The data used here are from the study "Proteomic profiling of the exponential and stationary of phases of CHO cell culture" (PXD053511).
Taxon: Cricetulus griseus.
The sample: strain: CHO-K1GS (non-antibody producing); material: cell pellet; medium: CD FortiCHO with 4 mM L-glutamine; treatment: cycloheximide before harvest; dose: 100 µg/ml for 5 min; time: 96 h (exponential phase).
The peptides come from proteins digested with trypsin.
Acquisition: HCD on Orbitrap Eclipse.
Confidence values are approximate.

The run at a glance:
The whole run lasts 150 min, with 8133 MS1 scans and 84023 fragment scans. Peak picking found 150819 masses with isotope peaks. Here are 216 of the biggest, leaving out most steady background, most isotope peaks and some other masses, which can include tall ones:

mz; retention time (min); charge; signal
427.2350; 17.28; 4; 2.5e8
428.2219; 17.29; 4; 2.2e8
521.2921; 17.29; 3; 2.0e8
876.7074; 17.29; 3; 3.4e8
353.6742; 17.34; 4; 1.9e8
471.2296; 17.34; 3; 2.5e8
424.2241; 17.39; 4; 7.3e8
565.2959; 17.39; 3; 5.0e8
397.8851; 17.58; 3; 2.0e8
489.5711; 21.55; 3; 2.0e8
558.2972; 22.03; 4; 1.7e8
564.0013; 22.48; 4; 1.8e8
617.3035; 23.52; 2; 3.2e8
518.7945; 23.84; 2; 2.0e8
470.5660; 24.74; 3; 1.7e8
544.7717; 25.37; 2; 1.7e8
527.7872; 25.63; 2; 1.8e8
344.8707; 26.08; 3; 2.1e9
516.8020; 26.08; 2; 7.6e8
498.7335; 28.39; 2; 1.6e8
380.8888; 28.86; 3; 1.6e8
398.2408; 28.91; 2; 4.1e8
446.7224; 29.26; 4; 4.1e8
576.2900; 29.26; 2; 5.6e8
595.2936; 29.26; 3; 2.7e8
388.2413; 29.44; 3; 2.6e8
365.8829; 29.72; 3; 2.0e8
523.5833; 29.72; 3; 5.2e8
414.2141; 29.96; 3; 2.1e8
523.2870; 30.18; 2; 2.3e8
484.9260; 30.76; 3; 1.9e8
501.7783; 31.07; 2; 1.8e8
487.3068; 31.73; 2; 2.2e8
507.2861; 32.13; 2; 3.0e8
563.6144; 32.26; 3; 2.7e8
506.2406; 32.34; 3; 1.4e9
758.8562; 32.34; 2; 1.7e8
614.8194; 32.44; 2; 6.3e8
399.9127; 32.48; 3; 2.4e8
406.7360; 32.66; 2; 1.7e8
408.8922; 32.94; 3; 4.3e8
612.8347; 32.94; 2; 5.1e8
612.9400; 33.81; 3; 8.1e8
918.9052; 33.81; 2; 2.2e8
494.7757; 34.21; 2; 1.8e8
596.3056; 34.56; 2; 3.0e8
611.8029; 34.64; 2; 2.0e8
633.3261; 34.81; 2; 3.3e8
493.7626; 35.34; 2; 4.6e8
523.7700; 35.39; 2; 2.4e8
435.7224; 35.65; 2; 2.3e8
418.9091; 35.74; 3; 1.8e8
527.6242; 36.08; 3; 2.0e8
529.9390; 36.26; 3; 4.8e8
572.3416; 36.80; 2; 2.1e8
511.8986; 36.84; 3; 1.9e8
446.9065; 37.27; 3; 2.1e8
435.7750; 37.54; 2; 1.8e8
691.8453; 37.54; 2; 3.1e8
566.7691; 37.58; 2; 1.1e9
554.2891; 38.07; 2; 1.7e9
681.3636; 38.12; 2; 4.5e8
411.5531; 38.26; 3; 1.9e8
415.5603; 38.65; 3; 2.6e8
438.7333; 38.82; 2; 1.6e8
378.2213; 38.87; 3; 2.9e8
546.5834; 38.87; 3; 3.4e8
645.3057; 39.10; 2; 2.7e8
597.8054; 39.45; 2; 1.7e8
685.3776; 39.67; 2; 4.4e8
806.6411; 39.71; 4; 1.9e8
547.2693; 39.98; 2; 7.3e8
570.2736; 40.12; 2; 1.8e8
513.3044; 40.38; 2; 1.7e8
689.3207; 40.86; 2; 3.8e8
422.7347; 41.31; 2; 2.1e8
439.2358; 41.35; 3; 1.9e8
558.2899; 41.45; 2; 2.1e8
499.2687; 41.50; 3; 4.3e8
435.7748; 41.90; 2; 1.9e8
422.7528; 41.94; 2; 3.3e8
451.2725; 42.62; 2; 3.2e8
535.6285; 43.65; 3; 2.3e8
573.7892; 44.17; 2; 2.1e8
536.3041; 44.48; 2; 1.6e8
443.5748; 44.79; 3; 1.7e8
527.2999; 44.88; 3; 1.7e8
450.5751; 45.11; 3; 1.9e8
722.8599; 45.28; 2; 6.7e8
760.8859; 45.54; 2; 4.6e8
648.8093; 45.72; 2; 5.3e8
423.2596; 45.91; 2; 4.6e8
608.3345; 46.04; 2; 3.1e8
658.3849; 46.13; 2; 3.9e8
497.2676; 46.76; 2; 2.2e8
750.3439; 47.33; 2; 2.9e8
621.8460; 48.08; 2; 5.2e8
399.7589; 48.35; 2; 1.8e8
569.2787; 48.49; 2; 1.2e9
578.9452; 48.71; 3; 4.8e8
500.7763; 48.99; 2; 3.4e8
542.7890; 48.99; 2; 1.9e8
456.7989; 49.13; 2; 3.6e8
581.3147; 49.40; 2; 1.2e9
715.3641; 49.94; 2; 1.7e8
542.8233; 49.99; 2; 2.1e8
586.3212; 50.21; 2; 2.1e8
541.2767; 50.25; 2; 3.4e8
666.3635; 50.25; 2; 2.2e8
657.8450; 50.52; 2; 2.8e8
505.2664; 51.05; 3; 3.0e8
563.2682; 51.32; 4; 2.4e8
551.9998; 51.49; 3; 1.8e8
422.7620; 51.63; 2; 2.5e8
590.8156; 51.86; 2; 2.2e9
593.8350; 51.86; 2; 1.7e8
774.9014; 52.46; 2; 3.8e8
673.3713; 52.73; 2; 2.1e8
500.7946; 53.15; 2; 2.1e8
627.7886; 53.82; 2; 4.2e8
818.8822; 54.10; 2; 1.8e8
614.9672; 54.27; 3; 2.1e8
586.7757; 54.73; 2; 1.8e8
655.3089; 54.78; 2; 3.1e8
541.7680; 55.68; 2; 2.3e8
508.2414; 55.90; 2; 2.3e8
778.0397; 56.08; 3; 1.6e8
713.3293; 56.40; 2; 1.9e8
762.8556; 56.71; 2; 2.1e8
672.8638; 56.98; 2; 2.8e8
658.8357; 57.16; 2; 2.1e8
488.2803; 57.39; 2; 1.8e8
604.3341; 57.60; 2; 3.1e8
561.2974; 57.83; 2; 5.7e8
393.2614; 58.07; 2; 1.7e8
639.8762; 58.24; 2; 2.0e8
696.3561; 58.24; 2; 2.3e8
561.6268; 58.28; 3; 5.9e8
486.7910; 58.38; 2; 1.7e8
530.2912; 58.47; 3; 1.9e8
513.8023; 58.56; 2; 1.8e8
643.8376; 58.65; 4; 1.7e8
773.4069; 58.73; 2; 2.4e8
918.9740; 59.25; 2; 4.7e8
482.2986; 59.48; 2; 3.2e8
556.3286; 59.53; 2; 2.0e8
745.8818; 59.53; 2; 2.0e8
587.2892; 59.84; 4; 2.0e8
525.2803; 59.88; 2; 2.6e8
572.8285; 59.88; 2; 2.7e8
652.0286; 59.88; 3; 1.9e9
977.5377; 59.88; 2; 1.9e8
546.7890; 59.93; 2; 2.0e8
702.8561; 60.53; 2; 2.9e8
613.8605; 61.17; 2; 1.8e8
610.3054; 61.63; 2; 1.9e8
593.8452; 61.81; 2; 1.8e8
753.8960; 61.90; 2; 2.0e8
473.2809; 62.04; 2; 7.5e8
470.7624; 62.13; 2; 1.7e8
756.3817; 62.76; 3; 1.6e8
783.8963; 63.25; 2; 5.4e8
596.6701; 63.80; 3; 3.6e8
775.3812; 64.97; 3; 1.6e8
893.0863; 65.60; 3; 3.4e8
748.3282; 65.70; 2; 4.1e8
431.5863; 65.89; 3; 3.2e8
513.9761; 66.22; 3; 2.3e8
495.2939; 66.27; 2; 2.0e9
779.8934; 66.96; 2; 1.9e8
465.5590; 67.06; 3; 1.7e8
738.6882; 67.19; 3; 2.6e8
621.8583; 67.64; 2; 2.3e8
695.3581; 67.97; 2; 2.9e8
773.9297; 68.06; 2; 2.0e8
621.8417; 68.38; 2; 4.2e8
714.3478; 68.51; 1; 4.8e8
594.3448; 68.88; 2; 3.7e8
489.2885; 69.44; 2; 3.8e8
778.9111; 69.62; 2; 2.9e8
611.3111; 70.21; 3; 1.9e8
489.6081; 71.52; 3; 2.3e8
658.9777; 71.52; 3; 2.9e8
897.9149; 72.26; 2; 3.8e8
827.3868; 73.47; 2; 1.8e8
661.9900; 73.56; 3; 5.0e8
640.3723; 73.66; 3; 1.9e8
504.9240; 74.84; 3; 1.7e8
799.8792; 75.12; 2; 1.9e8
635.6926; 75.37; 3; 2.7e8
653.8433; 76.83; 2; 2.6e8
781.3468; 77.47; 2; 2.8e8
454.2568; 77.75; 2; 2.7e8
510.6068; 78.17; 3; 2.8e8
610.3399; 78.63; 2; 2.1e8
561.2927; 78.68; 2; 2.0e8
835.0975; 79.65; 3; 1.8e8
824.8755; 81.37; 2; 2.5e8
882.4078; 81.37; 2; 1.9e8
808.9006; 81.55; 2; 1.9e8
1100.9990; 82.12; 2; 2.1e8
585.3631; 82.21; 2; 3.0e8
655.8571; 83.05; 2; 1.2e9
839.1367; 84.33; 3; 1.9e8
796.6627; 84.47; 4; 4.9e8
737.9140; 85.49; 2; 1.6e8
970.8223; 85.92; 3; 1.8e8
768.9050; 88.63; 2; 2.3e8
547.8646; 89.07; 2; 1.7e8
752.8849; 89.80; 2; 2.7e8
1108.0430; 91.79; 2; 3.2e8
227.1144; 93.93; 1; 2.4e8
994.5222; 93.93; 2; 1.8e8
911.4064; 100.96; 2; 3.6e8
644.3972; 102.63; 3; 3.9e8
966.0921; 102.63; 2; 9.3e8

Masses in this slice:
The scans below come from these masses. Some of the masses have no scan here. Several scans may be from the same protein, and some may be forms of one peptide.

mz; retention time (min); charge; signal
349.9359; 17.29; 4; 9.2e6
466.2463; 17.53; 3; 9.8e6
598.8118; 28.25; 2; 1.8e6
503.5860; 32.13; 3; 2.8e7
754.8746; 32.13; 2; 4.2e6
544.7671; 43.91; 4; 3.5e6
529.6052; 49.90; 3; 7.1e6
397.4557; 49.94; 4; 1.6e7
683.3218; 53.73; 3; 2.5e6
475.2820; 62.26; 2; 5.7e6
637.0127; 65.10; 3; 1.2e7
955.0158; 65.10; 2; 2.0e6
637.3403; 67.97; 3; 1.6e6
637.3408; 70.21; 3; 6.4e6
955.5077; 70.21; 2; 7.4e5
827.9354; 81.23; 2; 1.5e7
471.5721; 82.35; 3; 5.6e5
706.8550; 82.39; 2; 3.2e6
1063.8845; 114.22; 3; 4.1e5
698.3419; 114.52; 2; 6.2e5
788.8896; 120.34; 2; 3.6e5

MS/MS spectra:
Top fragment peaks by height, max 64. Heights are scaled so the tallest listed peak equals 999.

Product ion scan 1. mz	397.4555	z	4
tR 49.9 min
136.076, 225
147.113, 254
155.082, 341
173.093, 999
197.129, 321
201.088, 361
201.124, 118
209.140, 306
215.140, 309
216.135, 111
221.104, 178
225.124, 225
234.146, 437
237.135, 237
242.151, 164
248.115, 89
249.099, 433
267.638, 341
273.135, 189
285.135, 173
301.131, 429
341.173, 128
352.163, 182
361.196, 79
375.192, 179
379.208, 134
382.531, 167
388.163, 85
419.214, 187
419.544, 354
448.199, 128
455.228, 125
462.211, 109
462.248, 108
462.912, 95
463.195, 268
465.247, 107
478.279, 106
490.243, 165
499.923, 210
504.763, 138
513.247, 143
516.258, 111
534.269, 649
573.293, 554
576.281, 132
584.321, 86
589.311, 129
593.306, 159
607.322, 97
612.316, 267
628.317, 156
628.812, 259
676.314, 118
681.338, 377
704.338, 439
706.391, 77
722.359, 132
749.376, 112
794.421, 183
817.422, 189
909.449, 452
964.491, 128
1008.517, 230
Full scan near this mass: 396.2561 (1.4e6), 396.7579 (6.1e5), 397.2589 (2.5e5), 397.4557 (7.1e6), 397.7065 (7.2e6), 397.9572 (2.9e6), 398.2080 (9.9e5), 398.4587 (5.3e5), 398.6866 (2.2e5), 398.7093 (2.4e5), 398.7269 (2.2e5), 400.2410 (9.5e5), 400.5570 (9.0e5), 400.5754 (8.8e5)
Likeliest peptide: AELQHVDLFHYSK - very strong
Peak assignments: 136.076 [imm. Y] | 147.113 [y1] | 173.093 [a2] | 201.088 [b2] | 209.140 [internal HV-28] | 216.135 [y2-18] | 234.146 [y2] | 237.135 [internal HV] | 242.151 [internal LQ] | 267.638 [y4^2+] | 273.135 [internal HY-28] | 285.135 [internal FH] | 301.131 [internal HY] | 341.173 [y5^2+] | 352.163 [internal HVD] | 379.208 [internal LQH] | 382.531 [y9^3+] | 388.163 [internal HYS] | 448.199 [internal FHY] | 455.228 [y7^2+] | 462.912 [y11^3+] | 465.247 [internal HVDL] | 478.279 [internal LQHV] | 504.763 [y8^2+] | 513.247 [internal DLFH] | 516.258 [y4-18] | 534.269 [y4] | 573.293 [y9^2+] | 628.317 [y10-18^2+] | 628.812 [y10-17^2+] | 681.338 [y5] | 749.376 [y12-18^2+] | 794.421 [y6] | 909.449 [y7] | 1008.517 [y8]

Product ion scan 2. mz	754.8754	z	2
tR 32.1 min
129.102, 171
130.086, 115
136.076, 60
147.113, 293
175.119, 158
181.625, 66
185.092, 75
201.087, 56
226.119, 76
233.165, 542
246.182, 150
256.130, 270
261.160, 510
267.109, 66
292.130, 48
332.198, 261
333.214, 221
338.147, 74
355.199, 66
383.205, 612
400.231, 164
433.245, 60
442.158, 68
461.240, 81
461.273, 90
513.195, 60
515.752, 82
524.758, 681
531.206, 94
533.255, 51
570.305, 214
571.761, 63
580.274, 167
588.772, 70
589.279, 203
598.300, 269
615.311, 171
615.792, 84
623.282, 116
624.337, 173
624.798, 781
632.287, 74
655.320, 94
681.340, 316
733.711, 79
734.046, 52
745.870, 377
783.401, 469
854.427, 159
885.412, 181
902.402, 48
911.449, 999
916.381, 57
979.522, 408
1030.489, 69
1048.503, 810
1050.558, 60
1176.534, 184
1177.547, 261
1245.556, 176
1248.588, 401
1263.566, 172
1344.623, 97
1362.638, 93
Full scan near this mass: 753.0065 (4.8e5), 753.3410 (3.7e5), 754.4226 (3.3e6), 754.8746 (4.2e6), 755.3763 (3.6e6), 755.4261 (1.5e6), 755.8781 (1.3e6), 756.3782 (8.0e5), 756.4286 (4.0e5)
Likeliest peptide: FLAEHGTEYQSVK - very strong
Peak assignments: 129.102 [y1-18] | 130.086 [y1-17] | 136.076 [imm. Y] | 147.113 [y1] | 201.087 [internal AE] | 233.165 [a2] | 246.182 [y2] | 261.160 [b2] | 267.109 [internal EH] | 292.130 [internal YQ] | 332.198 [b3] | 333.214 [y3] | 338.147 [internal AEH] | 433.245 [a4] | 461.240 [b4] | 461.273 [y4] | 515.752 [y9-18^2+] | 524.758 [y9^2+] | 570.305 [a5] | 580.274 [y10-18^2+] | 588.772 [b10^2+] | 589.279 [y10^2+] | 598.300 [b5] | 615.792 [y11-18^2+] | 623.282 [b11-18^2+] | 624.337 [y5] | 624.798 [y11^2+] | 632.287 [b11^2+] | 655.320 [b6] | 681.340 [y12^2+] | 745.870 [precursor-18^2+] | 854.427 [y7] | 885.412 [b8] | 911.449 [y8] | 1030.489 [y9-18] | 1048.503 [y9] | 1176.534 [b10] | 1177.547 [y10] | 1245.556 [b11-18] | 1248.588 [y11] | 1263.566 [b11] | 1344.623 [b12-18] | 1362.638 [b12]

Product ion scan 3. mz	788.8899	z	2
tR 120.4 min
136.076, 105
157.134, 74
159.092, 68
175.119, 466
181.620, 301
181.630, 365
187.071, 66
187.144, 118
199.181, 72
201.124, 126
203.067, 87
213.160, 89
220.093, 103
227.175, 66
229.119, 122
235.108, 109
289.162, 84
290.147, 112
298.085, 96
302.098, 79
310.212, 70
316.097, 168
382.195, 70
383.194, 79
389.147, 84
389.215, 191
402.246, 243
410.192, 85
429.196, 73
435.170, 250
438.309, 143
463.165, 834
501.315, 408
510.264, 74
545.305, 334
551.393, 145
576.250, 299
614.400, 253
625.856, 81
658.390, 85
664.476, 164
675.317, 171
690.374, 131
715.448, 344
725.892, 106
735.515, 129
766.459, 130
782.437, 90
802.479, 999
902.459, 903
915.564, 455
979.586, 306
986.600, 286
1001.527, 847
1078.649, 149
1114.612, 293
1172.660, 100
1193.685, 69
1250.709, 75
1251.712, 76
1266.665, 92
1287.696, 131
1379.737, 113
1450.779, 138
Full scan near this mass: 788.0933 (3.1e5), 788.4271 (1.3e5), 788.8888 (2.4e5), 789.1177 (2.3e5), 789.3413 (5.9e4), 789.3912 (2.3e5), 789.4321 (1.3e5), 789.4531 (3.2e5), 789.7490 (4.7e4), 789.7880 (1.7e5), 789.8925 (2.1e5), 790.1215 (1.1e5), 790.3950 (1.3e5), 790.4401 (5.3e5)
Likeliest peptide: C(pyrocam)TAFLVDELGVVDR - moderate
Peak assignments: 175.119 [y1] | 290.147 [y2] | 298.085 [b3-18] | 316.097 [b3] | 389.215 [y3] | 435.170 [a4] | 463.165 [b4] | 545.305 [y5] | 576.250 [b5] | 658.390 [y6] | 675.317 [b6] | 902.459 [y8] | 1001.527 [y9] | 1114.612 [y10]

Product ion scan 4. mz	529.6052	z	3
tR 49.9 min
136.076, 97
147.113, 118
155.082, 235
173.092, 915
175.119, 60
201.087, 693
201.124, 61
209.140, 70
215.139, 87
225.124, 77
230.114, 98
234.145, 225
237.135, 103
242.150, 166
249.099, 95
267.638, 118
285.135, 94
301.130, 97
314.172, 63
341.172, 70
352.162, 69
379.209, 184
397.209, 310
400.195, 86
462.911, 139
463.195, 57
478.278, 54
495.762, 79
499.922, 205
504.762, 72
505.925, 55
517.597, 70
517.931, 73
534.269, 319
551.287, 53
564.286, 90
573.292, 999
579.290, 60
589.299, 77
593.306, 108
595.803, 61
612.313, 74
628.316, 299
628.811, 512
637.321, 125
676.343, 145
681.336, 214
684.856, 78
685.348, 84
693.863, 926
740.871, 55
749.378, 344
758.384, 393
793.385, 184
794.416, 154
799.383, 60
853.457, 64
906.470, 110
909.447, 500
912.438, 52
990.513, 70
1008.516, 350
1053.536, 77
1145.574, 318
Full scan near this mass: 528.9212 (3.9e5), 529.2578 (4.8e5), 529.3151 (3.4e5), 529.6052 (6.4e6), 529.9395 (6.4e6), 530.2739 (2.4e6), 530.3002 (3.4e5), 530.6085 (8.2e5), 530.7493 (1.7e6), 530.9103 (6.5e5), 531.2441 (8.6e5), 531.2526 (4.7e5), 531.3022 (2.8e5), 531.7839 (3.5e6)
The same neutral mass as scan 1, at another charge and at about the same time. Shared peaks include that scan's y5, y5^2+, y6, y7, y8, y8^2+, y9^2+ and y11^3+.
Likeliest peptide: AELQHVDLFHYSK - very strong
Peak assignments: 136.076 [imm. Y] | 147.113 [y1] | 173.092 [a2] | 201.087 [b2] | 209.140 [internal HV-28] | 234.145 [y2] | 237.135 [internal HV] | 242.150 [internal LQ] | 267.638 [y4^2+] | 285.135 [internal FH] | 301.130 [internal HY] | 314.172 [b3] | 341.172 [y5^2+] | 352.162 [internal HVD] | 379.209 [internal LQH] | 397.209 [y3] | 462.911 [y11^3+] | 478.278 [internal LQHV] | 504.762 [y8^2+] | 505.925 [y12^3+] | 534.269 [y4] | 564.286 [y9-18^2+] | 573.292 [y9^2+] | 579.290 [b5] | 595.803 [b10^2+] | 628.316 [y10-18^2+] | 628.811 [y10-17^2+] | 637.321 [y10^2+] | 681.336 [y5] | 684.856 [y11-18^2+] | 685.348 [y11-17^2+] | 693.863 [y11^2+] | 749.378 [y12-18^2+] | 758.384 [y12^2+] | 793.385 [b7] | 794.416 [y6] | 906.470 [b8] | 909.447 [y7] | 990.513 [y8-18] | 1008.516 [y8] | 1053.536 [b9] | 1145.574 [y9]

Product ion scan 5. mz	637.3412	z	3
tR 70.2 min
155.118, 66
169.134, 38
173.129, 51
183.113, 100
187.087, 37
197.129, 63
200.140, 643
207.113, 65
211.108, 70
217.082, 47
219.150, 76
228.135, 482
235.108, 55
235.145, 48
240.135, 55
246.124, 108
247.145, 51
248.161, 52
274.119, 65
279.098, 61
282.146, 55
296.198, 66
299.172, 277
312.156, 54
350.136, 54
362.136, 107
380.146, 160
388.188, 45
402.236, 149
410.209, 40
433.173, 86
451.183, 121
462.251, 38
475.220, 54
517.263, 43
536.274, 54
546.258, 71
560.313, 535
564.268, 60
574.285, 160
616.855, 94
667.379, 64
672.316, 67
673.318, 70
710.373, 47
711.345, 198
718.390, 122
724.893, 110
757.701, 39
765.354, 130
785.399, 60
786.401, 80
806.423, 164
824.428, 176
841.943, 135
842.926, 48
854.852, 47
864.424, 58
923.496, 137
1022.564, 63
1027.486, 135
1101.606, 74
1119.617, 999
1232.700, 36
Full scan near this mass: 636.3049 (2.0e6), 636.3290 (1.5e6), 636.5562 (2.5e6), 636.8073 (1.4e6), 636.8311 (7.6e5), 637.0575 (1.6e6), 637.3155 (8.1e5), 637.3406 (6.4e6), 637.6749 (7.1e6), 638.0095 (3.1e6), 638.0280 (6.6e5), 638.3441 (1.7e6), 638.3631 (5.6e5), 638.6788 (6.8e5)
Likeliest peptide: NLAYDTLPVVIHGN(deam)GPTK - very strong
Peak assignments: 169.134 [internal PV-28] | 197.129 [internal PV] | 200.140 [a2] | 207.113 [internal AY-28] | 211.108 [b2-17] | 217.082 [internal DT] | 228.135 [b2] | 235.108 [internal AY] | 248.161 [y2] | 279.098 [internal YD] | 282.146 [b3-17] | 296.198 [internal PVV] | 299.172 [b3] | 350.136 [internal AYD] | 362.136 [internal YDT-18] | 380.146 [internal YDT] | 402.236 [y4] | 451.183 [internal AYDT] | 462.251 [y9^2+] | 517.263 [y5] | 560.313 [y11^2+] | 574.285 [y6] | 616.855 [y12^2+] | 667.379 [y13^2+] | 711.345 [y7] | 724.893 [y14^2+] | 806.423 [y15^2+] | 824.428 [y8] | 841.943 [y16^2+] | 923.496 [y9] | 1022.564 [y10] | 1101.606 [y11-18] | 1119.617 [y11] | 1232.700 [y12]

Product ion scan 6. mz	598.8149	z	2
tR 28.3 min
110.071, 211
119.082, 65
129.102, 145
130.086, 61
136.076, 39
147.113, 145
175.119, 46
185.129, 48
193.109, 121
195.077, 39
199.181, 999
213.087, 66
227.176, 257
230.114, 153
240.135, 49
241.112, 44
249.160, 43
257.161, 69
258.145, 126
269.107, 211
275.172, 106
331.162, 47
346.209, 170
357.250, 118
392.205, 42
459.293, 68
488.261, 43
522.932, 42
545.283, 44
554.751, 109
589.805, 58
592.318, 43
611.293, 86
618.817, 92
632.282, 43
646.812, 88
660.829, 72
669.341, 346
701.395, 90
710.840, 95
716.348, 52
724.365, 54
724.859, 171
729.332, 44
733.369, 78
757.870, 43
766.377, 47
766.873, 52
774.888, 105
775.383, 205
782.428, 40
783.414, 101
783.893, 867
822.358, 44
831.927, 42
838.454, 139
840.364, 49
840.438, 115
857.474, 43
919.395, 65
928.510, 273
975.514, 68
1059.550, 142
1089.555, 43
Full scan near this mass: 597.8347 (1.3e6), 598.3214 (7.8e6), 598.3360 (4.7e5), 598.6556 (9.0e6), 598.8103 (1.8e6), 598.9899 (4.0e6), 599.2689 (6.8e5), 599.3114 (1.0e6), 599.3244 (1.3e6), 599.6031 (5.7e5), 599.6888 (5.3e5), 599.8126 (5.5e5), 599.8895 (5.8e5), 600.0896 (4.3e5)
Likeliest peptide: HMAEVNASPLK - strong
Peak assignments: 110.071 [imm. H] | 129.102 [y1-18] | 130.086 [y1-17] | 147.113 [y1] | 241.112 [a2] | 249.160 [y5-18^2+] | 269.107 [b2] | 357.250 [y3] | 589.805 [precursor-18^2+] | 822.358 [b8-18] | 840.364 [b8] | 857.474 [y8] | 928.510 [y9] | 1059.550 [y10]

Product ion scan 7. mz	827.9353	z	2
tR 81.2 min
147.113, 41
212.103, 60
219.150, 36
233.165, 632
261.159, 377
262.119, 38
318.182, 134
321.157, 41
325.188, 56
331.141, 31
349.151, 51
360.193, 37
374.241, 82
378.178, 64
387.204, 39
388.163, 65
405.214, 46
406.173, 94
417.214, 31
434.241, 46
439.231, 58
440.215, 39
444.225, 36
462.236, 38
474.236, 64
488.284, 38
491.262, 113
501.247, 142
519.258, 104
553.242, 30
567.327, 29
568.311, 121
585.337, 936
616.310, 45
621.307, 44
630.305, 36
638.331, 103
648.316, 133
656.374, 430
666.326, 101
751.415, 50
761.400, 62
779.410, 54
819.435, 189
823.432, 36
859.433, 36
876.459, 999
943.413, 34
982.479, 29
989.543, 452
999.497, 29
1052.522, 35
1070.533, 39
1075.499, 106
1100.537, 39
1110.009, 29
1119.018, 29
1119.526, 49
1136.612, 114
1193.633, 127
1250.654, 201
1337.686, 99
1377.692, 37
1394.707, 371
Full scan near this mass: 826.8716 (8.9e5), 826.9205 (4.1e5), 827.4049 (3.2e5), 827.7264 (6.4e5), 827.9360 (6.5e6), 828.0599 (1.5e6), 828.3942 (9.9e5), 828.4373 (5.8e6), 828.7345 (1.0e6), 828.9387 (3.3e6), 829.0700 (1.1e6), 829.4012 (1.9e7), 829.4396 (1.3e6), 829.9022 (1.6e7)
Likeliest peptide: FLGSGGFIGYAPNLNK - very strong
Peak assignments: 147.113 [y1] | 212.103 [internal PN] | 233.165 [a2] | 261.159 [b2] | 262.119 [internal GGF] | 318.182 [b3] | 325.188 [internal PNL] | 349.151 [internal SGGF] | 374.241 [y3] | 387.204 [b4-18] | 405.214 [b4] | 434.241 [a5] | 439.231 [internal PNLN] | 444.225 [b5-18] | 462.236 [b5] | 488.284 [y4] | 491.262 [a6] | 501.247 [b6-18] | 519.258 [b6] | 568.311 [y5-17] | 585.337 [y5] | 638.331 [a7] | 648.316 [b7-18] | 656.374 [y6] | 666.326 [b7] | 751.415 [a8] | 761.400 [b8-18] | 779.410 [b8] | 819.435 [y7] | 859.433 [y8-17] | 876.459 [y8] | 989.543 [y9] | 999.497 [b10] | 1052.522 [b11-18] | 1070.533 [b11] | 1136.612 [y10] | 1193.633 [y11] | 1250.654 [y12] | 1337.686 [y13] | 1377.692 [b14-17] | 1394.707 [b14]

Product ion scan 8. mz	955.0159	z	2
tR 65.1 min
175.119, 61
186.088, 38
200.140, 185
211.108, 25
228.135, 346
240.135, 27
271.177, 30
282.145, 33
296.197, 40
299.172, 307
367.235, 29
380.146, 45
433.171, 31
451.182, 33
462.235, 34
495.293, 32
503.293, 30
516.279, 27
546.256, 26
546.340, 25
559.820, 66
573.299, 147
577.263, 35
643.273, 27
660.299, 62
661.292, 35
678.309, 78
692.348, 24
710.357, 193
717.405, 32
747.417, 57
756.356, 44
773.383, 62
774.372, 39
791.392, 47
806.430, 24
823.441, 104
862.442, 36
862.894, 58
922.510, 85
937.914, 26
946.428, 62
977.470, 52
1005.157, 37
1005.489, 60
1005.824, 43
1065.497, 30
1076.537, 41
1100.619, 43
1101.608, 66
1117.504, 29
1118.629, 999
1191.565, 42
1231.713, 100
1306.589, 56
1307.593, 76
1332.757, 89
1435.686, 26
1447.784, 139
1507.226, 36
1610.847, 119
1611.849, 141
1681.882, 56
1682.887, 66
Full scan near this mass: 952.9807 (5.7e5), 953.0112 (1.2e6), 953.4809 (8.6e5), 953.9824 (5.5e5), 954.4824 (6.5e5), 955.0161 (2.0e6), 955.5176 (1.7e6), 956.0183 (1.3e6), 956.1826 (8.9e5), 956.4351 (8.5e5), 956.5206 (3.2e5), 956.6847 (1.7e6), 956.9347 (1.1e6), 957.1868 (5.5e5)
Compared with scan 5, this peptide measures about 0.98 Da lighter. Shared peaks include that scan's b2 and b3. Shifted by that mass: scan 5's y5 to 516.279, y6 to 573.299, y7 to 710.357, y8 to 823.441, y9 to 922.510.
Likeliest peptide: NLAYDTLPVVIHGNGPTK - very strong
Peak assignments: 200.140 [a2] | 211.108 [b2-17] | 228.135 [b2] | 271.177 [a3] | 282.145 [b3-17] | 296.197 [internal PVV] | 299.172 [b3] | 380.146 [internal YDT] | 451.182 [internal AYDT] | 462.235 [b4] | 516.279 [y5] | 546.340 [internal PVVIH] | 559.820 [y11^2+] | 573.299 [y6] | 577.263 [b5] | 660.299 [b6-18] | 678.309 [b6] | 692.348 [y7-18] | 710.357 [y7] | 773.383 [b7-18] | 774.372 [b7-17] | 791.392 [b7] | 823.441 [y8] | 922.510 [y9] | 1100.619 [y11-18] | 1101.608 [y11-17] | 1118.629 [y11] | 1231.713 [y12] | 1332.757 [y13] | 1447.784 [y14] | 1610.847 [y15] | 1611.849 [y15 M+1] | 1681.882 [y16] | 1682.887 [y16 M+1]
Further peaks fit a co-eluting peptide: GQSSDKDDVDDLMSQLR (2+, m/z 954.94): 175.119 [y1] | 186.088 [b2] | 503.293 [y4] | 747.417 [y6] | 862.442 [y7] | 977.470 [y8] | 1076.537 [y9] | 1191.565 [y10] | 1306.589 [y11]

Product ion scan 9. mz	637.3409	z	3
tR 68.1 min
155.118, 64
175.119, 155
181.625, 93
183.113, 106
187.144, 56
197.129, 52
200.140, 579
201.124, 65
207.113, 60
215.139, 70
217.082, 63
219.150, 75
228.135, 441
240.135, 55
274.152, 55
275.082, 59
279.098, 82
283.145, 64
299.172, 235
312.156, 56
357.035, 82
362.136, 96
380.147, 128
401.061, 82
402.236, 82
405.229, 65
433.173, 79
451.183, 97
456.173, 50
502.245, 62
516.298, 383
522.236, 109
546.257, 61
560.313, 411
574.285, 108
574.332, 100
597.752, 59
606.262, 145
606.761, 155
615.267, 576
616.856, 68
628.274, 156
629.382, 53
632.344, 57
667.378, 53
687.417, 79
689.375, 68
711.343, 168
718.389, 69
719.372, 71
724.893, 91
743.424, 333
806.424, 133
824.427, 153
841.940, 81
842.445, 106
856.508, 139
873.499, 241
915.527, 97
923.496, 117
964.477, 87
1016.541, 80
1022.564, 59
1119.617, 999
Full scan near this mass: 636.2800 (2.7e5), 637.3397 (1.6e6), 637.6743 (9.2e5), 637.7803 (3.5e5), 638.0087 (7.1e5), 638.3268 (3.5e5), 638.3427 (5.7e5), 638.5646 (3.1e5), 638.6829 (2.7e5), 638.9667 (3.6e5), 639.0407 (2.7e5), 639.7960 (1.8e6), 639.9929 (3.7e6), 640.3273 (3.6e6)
The same precursor as scan 5, but 2 min earlier. Recurring here: scan 5's y10, y11, y11^2+, y12^2+, y13^2+, y14^2+, y15^2+ and y16^2+.
Likeliest peptide: NLAYDTLPVVIHGN(deam)GPTK - strong
Peak assignments: 187.144 [internal TL-28] | 197.129 [internal PV] | 200.140 [a2] | 215.139 [internal TL] | 217.082 [internal DT] | 228.135 [b2] | 279.098 [internal YD] | 299.172 [b3] | 362.136 [internal YDT-18] | 380.147 [internal YDT] | 402.236 [y4] | 451.183 [internal AYDT] | 560.313 [y11^2+] | 574.285 [y6] | 616.856 [y12^2+] | 667.378 [y13^2+] | 711.343 [y7] | 724.893 [y14^2+] | 806.424 [y15^2+] | 824.427 [y8] | 841.940 [y16^2+] | 842.445 [y16^2+ M+1] | 923.496 [y9] | 1022.564 [y10] | 1119.617 [y11]

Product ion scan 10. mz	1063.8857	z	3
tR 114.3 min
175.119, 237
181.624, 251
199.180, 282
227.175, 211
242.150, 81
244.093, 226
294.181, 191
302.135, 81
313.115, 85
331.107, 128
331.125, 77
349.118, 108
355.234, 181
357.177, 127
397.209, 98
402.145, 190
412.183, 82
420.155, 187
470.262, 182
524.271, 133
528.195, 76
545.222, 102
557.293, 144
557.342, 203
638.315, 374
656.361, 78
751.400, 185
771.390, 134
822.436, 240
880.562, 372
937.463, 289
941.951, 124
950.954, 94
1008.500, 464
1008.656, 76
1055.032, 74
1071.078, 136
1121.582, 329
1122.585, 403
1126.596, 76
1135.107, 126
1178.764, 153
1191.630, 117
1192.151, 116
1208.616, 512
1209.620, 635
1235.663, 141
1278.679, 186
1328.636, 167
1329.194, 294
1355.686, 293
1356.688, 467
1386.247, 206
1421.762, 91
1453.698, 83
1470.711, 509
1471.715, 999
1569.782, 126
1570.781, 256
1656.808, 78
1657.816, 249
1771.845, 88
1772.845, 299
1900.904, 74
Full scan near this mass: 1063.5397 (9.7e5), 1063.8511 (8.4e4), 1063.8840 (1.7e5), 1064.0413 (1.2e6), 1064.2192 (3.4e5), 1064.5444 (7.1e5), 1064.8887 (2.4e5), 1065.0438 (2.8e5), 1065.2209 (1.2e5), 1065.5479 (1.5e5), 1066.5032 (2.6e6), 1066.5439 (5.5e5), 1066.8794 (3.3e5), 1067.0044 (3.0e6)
Likeliest peptide: C(cam)STAITSSLQTMQQDMIDGLKPLLPVSVR - strong
Peak assignments: 175.119 [y1] | 331.107 [b3-18] | 349.118 [b3] | 402.145 [b4-18] | 420.155 [b4] | 557.342 [y5] | 880.562 [y8] | 1008.656 [y9] | 1071.078 [y19^2+] | 1126.596 [y20-17^2+] | 1135.107 [y20^2+] | 1178.764 [y11] | 1278.679 [y23^2+] | 1329.194 [y24^2+]

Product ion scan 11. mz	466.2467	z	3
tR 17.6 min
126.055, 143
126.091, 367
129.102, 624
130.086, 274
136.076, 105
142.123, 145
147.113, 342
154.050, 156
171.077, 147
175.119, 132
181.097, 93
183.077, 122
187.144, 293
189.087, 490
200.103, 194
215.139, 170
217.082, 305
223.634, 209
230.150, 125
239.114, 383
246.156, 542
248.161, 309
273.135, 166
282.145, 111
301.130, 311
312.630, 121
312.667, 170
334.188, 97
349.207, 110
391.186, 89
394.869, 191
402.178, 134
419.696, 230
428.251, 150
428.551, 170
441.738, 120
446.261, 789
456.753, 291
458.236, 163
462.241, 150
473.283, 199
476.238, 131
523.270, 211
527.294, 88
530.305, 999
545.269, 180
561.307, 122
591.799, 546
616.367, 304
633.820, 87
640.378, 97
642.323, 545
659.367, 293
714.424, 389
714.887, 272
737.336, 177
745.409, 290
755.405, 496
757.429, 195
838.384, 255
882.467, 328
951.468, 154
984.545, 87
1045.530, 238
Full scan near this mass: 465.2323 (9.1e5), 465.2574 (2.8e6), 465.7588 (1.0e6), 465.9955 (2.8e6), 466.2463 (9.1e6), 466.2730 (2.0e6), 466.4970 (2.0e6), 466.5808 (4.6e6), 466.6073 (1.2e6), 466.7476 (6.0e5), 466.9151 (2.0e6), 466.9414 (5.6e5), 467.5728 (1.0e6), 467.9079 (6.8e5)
Likeliest peptide: LTHYHEGLPTTK - very strong
Peak assignments: 129.102 [y1-18] | 130.086 [y1-17] | 136.076 [imm. Y] | 147.113 [y1] | 187.144 [a2] | 215.139 [b2] | 223.634 [y4^2+] | 230.150 [y2-18] | 239.114 [internal TH] | 248.161 [y2] | 273.135 [internal HY-28] | 301.130 [internal HY] | 334.188 [b3-18] | 349.207 [y3] | 391.186 [b6^2+] | 394.869 [y10^3+] | 402.178 [internal THY] | 419.696 [b7^2+] | 428.251 [y4-18] | 428.551 [y11^3+] | 441.738 [y8^2+] | 446.261 [y4] | 476.238 [b8^2+] | 523.270 [y9^2+] | 591.799 [y10^2+] | 616.367 [y6] | 642.323 [y11^2+] | 745.409 [y7] | 838.384 [b7] | 882.467 [y8] | 951.468 [b8] | 1045.530 [y9]
Further peaks fit a co-eluting peptide: SEAQQPVHTKPLSPDAR (4+, m/z 466.00): 175.119 [y1] | 217.082 [b2] | 246.156 [y2] | 458.236 [y4] | 545.269 [y5] | 755.405 [y7] | 984.545 [y9]

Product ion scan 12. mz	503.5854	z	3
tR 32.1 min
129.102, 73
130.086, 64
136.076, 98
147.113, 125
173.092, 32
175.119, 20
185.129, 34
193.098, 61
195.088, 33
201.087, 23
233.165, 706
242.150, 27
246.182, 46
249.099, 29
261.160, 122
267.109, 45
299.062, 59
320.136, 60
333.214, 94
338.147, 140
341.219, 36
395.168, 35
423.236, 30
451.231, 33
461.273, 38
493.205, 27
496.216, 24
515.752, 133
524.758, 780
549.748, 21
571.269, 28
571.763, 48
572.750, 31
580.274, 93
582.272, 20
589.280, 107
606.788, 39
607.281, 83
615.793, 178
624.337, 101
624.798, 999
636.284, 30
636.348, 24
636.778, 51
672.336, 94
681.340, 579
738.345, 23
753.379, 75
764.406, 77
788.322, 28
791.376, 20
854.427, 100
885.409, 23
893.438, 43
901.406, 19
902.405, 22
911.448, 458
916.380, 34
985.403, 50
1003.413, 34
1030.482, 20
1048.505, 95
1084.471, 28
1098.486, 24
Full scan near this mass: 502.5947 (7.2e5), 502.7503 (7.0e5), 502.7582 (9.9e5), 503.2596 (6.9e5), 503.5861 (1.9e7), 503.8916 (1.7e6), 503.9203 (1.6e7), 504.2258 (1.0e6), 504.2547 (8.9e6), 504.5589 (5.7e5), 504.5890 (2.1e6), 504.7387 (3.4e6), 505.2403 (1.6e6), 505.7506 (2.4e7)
The same neutral mass as scan 2, at another charge and at about the same time. Recurring here: scan 2's y5, y7, y8, y9, y9^2+, y10^2+, y11^2+ and y12^2+.
Likeliest peptide: FLAEHGTEYQSVK - very strong
Peak assignments: 129.102 [y1-18] | 130.086 [y1-17] | 136.076 [imm. Y] | 147.113 [y1] | 173.092 [internal AE-28] | 185.129 [internal LA] | 195.088 [internal HG] | 201.087 [internal AE] | 233.165 [a2] | 246.182 [y2] | 249.099 [internal EH-18] | 261.160 [b2] | 267.109 [internal EH] | 320.136 [internal AEH-18] | 333.214 [y3] | 338.147 [internal AEH] | 395.168 [internal AEHG] | 451.231 [internal LAEH] | 461.273 [y4] | 515.752 [y9-18^2+] | 524.758 [y9^2+] | 580.274 [y10-18^2+] | 589.280 [y10^2+] | 615.793 [y11-18^2+] | 624.337 [y5] | 624.798 [y11^2+] | 672.336 [y12-18^2+] | 681.340 [y12^2+] | 753.379 [y6] | 854.427 [y7] | 885.409 [b8] | 893.438 [y8-18] | 911.448 [y8] | 1048.505 [y9]

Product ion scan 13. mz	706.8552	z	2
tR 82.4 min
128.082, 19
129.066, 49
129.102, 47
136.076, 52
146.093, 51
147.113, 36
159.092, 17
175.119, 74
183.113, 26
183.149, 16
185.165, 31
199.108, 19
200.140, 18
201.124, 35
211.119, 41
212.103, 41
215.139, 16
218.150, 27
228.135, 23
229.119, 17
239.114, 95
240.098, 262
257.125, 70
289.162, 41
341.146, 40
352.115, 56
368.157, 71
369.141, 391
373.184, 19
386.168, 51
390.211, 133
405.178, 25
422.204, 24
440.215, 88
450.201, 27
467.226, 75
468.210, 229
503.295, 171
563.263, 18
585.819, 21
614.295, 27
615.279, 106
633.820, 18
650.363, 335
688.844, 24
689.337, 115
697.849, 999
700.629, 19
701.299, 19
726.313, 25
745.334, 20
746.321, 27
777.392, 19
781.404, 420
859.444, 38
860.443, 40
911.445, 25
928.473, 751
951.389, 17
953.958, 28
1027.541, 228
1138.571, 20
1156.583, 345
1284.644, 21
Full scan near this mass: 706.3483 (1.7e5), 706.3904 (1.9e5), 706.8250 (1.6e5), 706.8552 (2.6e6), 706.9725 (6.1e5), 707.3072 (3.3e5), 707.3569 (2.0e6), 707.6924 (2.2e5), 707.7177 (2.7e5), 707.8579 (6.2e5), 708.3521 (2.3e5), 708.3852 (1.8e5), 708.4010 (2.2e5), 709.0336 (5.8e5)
Likeliest peptide: QQEVFMFLTNR - very strong
Peak assignments: 175.119 [y1] | 201.124 [internal EV-28] | 215.139 [internal LT] | 229.119 [internal EV] | 239.114 [b2-18] | 240.098 [b2-17] | 257.125 [b2] | 289.162 [y2] | 368.157 [b3-18] | 369.141 [b3-17] | 373.184 [y3-17] | 386.168 [b3] | 390.211 [y3] | 467.226 [b4-18] | 468.210 [b4-17] | 503.295 [y4] | 614.295 [b5-18] | 615.279 [b5-17] | 633.820 [y10-18^2+] | 650.363 [y5] | 697.849 [precursor-18^2+] | 745.334 [b6-18] | 746.321 [b6-17] | 781.404 [y6] | 911.445 [y7-17] | 928.473 [y7] | 1027.541 [y8] | 1138.571 [y9-18] | 1156.583 [y9] | 1284.644 [y10]

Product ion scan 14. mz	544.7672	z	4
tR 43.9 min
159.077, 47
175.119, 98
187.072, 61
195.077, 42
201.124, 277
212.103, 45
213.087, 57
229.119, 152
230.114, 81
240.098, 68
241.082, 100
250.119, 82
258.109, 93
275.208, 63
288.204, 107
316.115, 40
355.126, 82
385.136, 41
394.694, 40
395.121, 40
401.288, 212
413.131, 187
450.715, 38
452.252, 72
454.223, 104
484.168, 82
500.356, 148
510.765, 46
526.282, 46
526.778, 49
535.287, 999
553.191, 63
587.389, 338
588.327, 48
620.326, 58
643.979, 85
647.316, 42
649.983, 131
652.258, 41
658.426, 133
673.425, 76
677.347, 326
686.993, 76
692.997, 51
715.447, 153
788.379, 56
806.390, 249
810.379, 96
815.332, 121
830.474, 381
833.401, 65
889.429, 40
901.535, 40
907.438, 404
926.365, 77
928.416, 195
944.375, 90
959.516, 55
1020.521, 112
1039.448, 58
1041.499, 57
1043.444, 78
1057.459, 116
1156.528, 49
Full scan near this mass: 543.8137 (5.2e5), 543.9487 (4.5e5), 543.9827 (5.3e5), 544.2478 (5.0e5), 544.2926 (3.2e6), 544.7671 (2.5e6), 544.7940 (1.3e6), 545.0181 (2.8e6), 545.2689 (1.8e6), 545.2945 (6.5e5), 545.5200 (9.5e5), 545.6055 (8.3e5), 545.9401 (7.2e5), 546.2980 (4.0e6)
Likeliest peptide: VEGTDGHEAFLLTEGSEEKK - strong
Peak assignments: 201.124 [a2] | 229.119 [b2] | 275.208 [y2] | 394.694 [y7-18^2+] | 454.223 [y8^2+] | 510.765 [y9^2+] | 620.326 [y5] | 649.983 [y18^3+] | 677.347 [y6] | 692.997 [y19^3+] | 788.379 [y7-18] | 806.390 [y7] | 889.429 [y8-18] | 907.438 [y8] | 1020.521 [y9] | 1043.444 [b10] | 1156.528 [b11]

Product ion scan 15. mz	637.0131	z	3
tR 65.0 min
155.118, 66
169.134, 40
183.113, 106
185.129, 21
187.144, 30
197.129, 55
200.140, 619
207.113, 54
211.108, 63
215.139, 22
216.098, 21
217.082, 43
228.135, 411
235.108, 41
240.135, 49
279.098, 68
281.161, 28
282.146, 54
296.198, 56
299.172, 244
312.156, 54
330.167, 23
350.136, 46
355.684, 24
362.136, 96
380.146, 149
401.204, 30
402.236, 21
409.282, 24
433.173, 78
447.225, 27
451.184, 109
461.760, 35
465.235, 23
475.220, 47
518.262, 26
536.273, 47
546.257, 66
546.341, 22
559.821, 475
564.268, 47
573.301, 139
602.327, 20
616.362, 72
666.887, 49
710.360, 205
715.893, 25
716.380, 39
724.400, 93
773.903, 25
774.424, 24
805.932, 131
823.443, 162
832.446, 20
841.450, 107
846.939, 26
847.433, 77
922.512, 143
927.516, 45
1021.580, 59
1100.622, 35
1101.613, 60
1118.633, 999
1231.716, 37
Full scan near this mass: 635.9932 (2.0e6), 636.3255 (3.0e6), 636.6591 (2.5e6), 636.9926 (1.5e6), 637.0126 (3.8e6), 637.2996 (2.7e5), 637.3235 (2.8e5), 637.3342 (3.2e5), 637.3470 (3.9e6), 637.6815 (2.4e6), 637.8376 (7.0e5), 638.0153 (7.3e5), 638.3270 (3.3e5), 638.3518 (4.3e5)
Same neutral mass as scan 8, in a different charge state and at about the same time. Shared peaks include that scan's b3, y6, y7, y8, y9, y11, y11^2+ and y12.
Likeliest peptide: NLAYDTLPVVIHGNGPTK - very strong
Peak assignments: 169.134 [internal PV-28] | 185.129 [internal LA] | 187.144 [internal TL-28] | 197.129 [internal PV] | 200.140 [a2] | 207.113 [internal AY-28] | 211.108 [b2-17] | 215.139 [internal TL] | 217.082 [internal DT] | 228.135 [b2] | 235.108 [internal AY] | 279.098 [internal YD] | 281.161 [b3-18] | 282.146 [b3-17] | 296.198 [internal PVV] | 299.172 [b3] | 312.156 [internal DTL-18] | 330.167 [internal DTL] | 350.136 [internal AYD] | 355.684 [y7^2+] | 362.136 [internal YDT-18] | 380.146 [internal YDT] | 402.236 [y4] | 409.282 [internal LPVV] | 451.184 [internal AYDT] | 461.760 [y9^2+] | 546.341 [internal PVVIH] | 559.821 [y11^2+] | 573.301 [y6] | 616.362 [y12^2+] | 666.887 [y13^2+] | 710.360 [y7] | 715.893 [y14-17^2+] | 724.400 [y14^2+] | 773.903 [b15-18^2+] | 805.932 [y15^2+] | 823.443 [y8] | 832.446 [y16-18^2+] | 841.450 [y16^2+] | 922.512 [y9] | 1021.580 [y10] | 1100.622 [y11-18] | 1101.613 [y11-17] | 1118.633 [y11] | 1231.716 [y12]

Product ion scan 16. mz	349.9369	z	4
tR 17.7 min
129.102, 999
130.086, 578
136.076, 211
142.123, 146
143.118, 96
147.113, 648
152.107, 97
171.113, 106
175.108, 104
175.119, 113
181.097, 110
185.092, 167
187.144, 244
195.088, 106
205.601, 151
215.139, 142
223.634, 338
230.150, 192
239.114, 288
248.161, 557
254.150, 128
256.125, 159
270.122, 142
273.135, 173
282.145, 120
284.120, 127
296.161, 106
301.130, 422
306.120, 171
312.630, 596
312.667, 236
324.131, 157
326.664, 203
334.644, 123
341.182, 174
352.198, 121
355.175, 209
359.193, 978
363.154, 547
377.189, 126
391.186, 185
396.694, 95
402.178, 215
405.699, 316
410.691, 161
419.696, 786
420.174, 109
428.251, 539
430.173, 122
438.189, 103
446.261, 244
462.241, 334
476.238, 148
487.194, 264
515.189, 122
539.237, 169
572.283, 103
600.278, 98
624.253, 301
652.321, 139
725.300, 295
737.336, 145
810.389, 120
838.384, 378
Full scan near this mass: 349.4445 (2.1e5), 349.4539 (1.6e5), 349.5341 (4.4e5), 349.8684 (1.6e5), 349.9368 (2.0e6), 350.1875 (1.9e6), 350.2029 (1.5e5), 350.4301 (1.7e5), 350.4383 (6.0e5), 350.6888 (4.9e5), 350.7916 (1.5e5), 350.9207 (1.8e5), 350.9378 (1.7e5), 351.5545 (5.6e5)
The same neutral mass as scan 11, at another charge and at about the same time. Shared peaks include that scan's b6^2+, b7, b7^2+, b8^2+, y1, y2, y4 and y4^2+.
Likeliest peptide: LTHYHEGLPTTK - very strong
Peak assignments: 129.102 [y1-18] | 130.086 [y1-17] | 136.076 [imm. Y] | 147.113 [y1] | 175.108 [y3^2+] | 187.144 [a2] | 215.139 [b2] | 223.634 [y4^2+] | 230.150 [y2-18] | 248.161 [y2] | 306.120 [internal HEG-18] | 324.131 [internal HEG] | 326.664 [b5^2+] | 352.198 [b3] | 391.186 [b6^2+] | 402.178 [internal THY] | 410.691 [b7-18^2+] | 419.696 [b7^2+] | 428.251 [y4-18] | 430.173 [internal YHE] | 438.189 [internal HYH] | 446.261 [y4] | 476.238 [b8^2+] | 487.194 [internal YHEG] | 539.237 [internal THYH] | 652.321 [b5] | 810.389 [a7] | 838.384 [b7]

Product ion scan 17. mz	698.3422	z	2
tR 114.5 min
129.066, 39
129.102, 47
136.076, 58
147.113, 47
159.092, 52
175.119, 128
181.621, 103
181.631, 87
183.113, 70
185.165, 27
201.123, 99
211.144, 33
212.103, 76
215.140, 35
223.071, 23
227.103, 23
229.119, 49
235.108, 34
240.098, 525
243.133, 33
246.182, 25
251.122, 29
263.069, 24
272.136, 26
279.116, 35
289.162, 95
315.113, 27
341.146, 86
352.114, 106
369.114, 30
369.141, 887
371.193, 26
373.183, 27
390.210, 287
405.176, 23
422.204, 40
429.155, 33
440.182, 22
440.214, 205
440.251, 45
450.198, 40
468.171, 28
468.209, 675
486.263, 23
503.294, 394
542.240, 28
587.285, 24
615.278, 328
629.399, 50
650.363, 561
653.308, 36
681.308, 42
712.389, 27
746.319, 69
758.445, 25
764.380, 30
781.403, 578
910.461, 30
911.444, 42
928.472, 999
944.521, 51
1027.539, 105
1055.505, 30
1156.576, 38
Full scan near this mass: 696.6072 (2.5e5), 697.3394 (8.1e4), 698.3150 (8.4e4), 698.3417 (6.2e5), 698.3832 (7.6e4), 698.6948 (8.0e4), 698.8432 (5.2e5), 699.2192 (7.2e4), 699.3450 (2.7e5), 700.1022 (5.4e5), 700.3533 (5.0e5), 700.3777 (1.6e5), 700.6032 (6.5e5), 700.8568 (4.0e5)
Relative to scan 13, this peptide measures about 17.03 Da lighter. The peaks in common include that scan's y2, y3, y4, y5, y6, y7, y8 and y9. Moved by the same mass: that scan's b2 to 240.098, b3 to 369.141.
Likeliest peptide: (pyro)-QQEVFMFLTNR - very strong
Peak assignments: 175.119 [y1] | 201.123 [internal EV-28] | 212.103 [a2] | 215.140 [internal LT] | 223.071 [b2-17] | 229.119 [internal EV] | 240.098 [b2] | 251.122 [internal FM-28] | 272.136 [y2-17] | 279.116 [internal FM] | 289.162 [y2] | 341.146 [a3] | 352.114 [b3-17] | 369.141 [b3] | 373.183 [y3-17] | 390.210 [y3] | 440.214 [a4] | 450.198 [b4-18] | 468.209 [b4] | 486.263 [y4-17] | 503.294 [y4] | 587.285 [a5] | 615.278 [b5] | 650.363 [y5] | 746.319 [b6] | 764.380 [y6-17] | 781.403 [y6] | 910.461 [y7-18] | 911.444 [y7-17] | 928.472 [y7] | 1027.539 [y8] | 1156.576 [y9]

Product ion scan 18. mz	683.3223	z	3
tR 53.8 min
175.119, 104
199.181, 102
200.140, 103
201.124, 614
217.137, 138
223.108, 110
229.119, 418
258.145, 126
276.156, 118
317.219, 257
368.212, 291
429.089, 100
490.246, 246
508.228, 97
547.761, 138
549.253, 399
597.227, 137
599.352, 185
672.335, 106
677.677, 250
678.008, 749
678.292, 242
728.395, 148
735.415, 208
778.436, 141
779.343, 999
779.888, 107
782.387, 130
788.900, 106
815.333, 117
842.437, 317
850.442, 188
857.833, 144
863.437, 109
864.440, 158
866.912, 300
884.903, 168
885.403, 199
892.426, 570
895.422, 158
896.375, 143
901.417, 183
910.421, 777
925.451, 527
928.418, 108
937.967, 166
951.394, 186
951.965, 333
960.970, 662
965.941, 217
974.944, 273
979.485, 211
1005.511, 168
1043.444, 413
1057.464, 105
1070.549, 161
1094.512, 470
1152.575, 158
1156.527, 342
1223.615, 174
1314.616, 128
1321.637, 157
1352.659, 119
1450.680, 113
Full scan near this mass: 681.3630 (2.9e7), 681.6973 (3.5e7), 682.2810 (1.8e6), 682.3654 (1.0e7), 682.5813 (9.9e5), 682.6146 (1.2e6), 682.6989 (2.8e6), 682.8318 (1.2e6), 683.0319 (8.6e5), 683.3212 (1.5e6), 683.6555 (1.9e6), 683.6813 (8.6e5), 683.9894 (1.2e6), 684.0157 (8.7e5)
Compared with scan 14, this peptide measures about 128.09 Da lighter. Shared peaks include that scan's b2, b10 and b11. Shifted by that mass: scan 14's y6 to 549.253 (y5 here), y7 to 678.292 (y6 here), y8 to 779.343 (y7 here), y9 to 892.426 (y8 here).
Likeliest peptide: VEGTDGHEAFLLTEGSEEK - very strong
Peak assignments: 201.124 [a2] | 229.119 [b2] | 258.145 [a3] | 276.156 [y2] | 549.253 [y5] | 678.292 [y6] | 779.343 [y7] | 892.426 [y8] | 896.375 [b9] | 901.417 [y17-18^2+] | 910.421 [y17^2+] | 965.941 [y18-18^2+] | 974.944 [y18^2+] | 1005.511 [y9] | 1043.444 [b10] | 1152.575 [y10] | 1156.527 [b11] | 1223.615 [y11] | 1352.659 [y12]
Further peaks fit a co-eluting peptide: KAGTQIENIDEDFRDGLK (3+, m/z 683.68): 200.140 [b2] | 317.219 [y3] | 599.352 [b6] | 728.395 [b7] | 735.415 [y6] | 842.437 [b8] | 850.442 [y7] | 979.485 [y8] | 1070.549 [b10] | 1094.512 [y9] | 1314.616 [b12] | 1321.637 [y11] | 1450.680 [y12]

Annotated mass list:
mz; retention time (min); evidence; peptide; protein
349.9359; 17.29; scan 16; LTHYHEGLPTTK; Procollagen-lysine,2-oxoglutarate 5-dioxygenase 1 (A0A061II70)
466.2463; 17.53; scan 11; LTHYHEGLPTTK; Procollagen-lysine,2-oxoglutarate 5-dioxygenase 1 (A0A061II70)
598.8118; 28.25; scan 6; HMAEVNASPLK; Procollagen-lysine,2-oxoglutarate 5-dioxygenase 1 (A0A061II70)
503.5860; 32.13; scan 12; FLAEHGTEYQSVK; Procollagen-lysine,2-oxoglutarate 5-dioxygenase 1 (A0A061II70)
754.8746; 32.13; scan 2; FLAEHGTEYQSVK; Procollagen-lysine,2-oxoglutarate 5-dioxygenase 1 (A0A061II70)
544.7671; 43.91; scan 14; VEGTDGHEAFLLTEGSEEKK; Procollagen-lysine,2-oxoglutarate 5-dioxygenase 1 (A0A061II70)
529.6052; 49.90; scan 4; AELQHVDLFHYSK; Procollagen-lysine,2-oxoglutarate 5-dioxygenase 1 (A0A061II70)
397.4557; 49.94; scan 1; AELQHVDLFHYSK; Procollagen-lysine,2-oxoglutarate 5-dioxygenase 1 (A0A061II70)
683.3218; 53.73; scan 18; VEGTDGHEAFLLTEGSEEK; Procollagen-lysine,2-oxoglutarate 5-dioxygenase 1 (A0A061II70)
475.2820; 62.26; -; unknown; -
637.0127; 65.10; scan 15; NLAYDTLPVVIHGNGPTK; Procollagen-lysine,2-oxoglutarate 5-dioxygenase 1 (A0A061II70)
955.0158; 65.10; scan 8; NLAYDTLPVVIHGNGPTK; Procollagen-lysine,2-oxoglutarate 5-dioxygenase 1 (A0A061II70)
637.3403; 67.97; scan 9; NLAYDTLPVVIHGN(deam)GPTK; Procollagen-lysine,2-oxoglutarate 5-dioxygenase 1 (A0A061II70)
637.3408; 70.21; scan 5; NLAYDTLPVVIHGN(deam)GPTK; Procollagen-lysine,2-oxoglutarate 5-dioxygenase 1 (A0A061II70)
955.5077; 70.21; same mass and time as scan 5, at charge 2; NLAYDTLPVVIHGN(deam)GPTK; Procollagen-lysine,2-oxoglutarate 5-dioxygenase 1 (A0A061II70)
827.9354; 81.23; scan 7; FLGSGGFIGYAPNLNK; a variant or close relative of Procollagen-lysine,2-oxoglutarate 5-dioxygenase 1 (A0A061II70)
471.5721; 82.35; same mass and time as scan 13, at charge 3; QQEVFMFLTNR; Procollagen-lysine,2-oxoglutarate 5-dioxygenase 1 (A0A061II70)
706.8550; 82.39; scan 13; QQEVFMFLTNR; Procollagen-lysine,2-oxoglutarate 5-dioxygenase 1 (A0A061II70)
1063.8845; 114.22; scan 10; C(cam)STAITSSLQTMQQDMIDGLKPLLPVSVR; Procollagen-lysine,2-oxoglutarate 5-dioxygenase 1 (A0A061II70)
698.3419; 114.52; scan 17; (pyro)-QQEVFMFLTNR; Procollagen-lysine,2-oxoglutarate 5-dioxygenase 1 (A0A061II70)
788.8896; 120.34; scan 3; C(pyrocam)TAFLVDELGVVDR (uncertain); Procollagen-lysine,2-oxoglutarate 5-dioxygenase 1 (A0A061II70), if the peptide is right

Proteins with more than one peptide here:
- Scans 1, 2, 4, 5, 6, 7, 8, 9, 10, 11, 12, 13, 14, 15, 16, 17 and 18: 10 peptides of Procollagen-lysine,2-oxoglutarate 5-dioxygenase 1 (H671_2g5902, A0A061II70) or of its close relatives. Scan 3 may belong here too.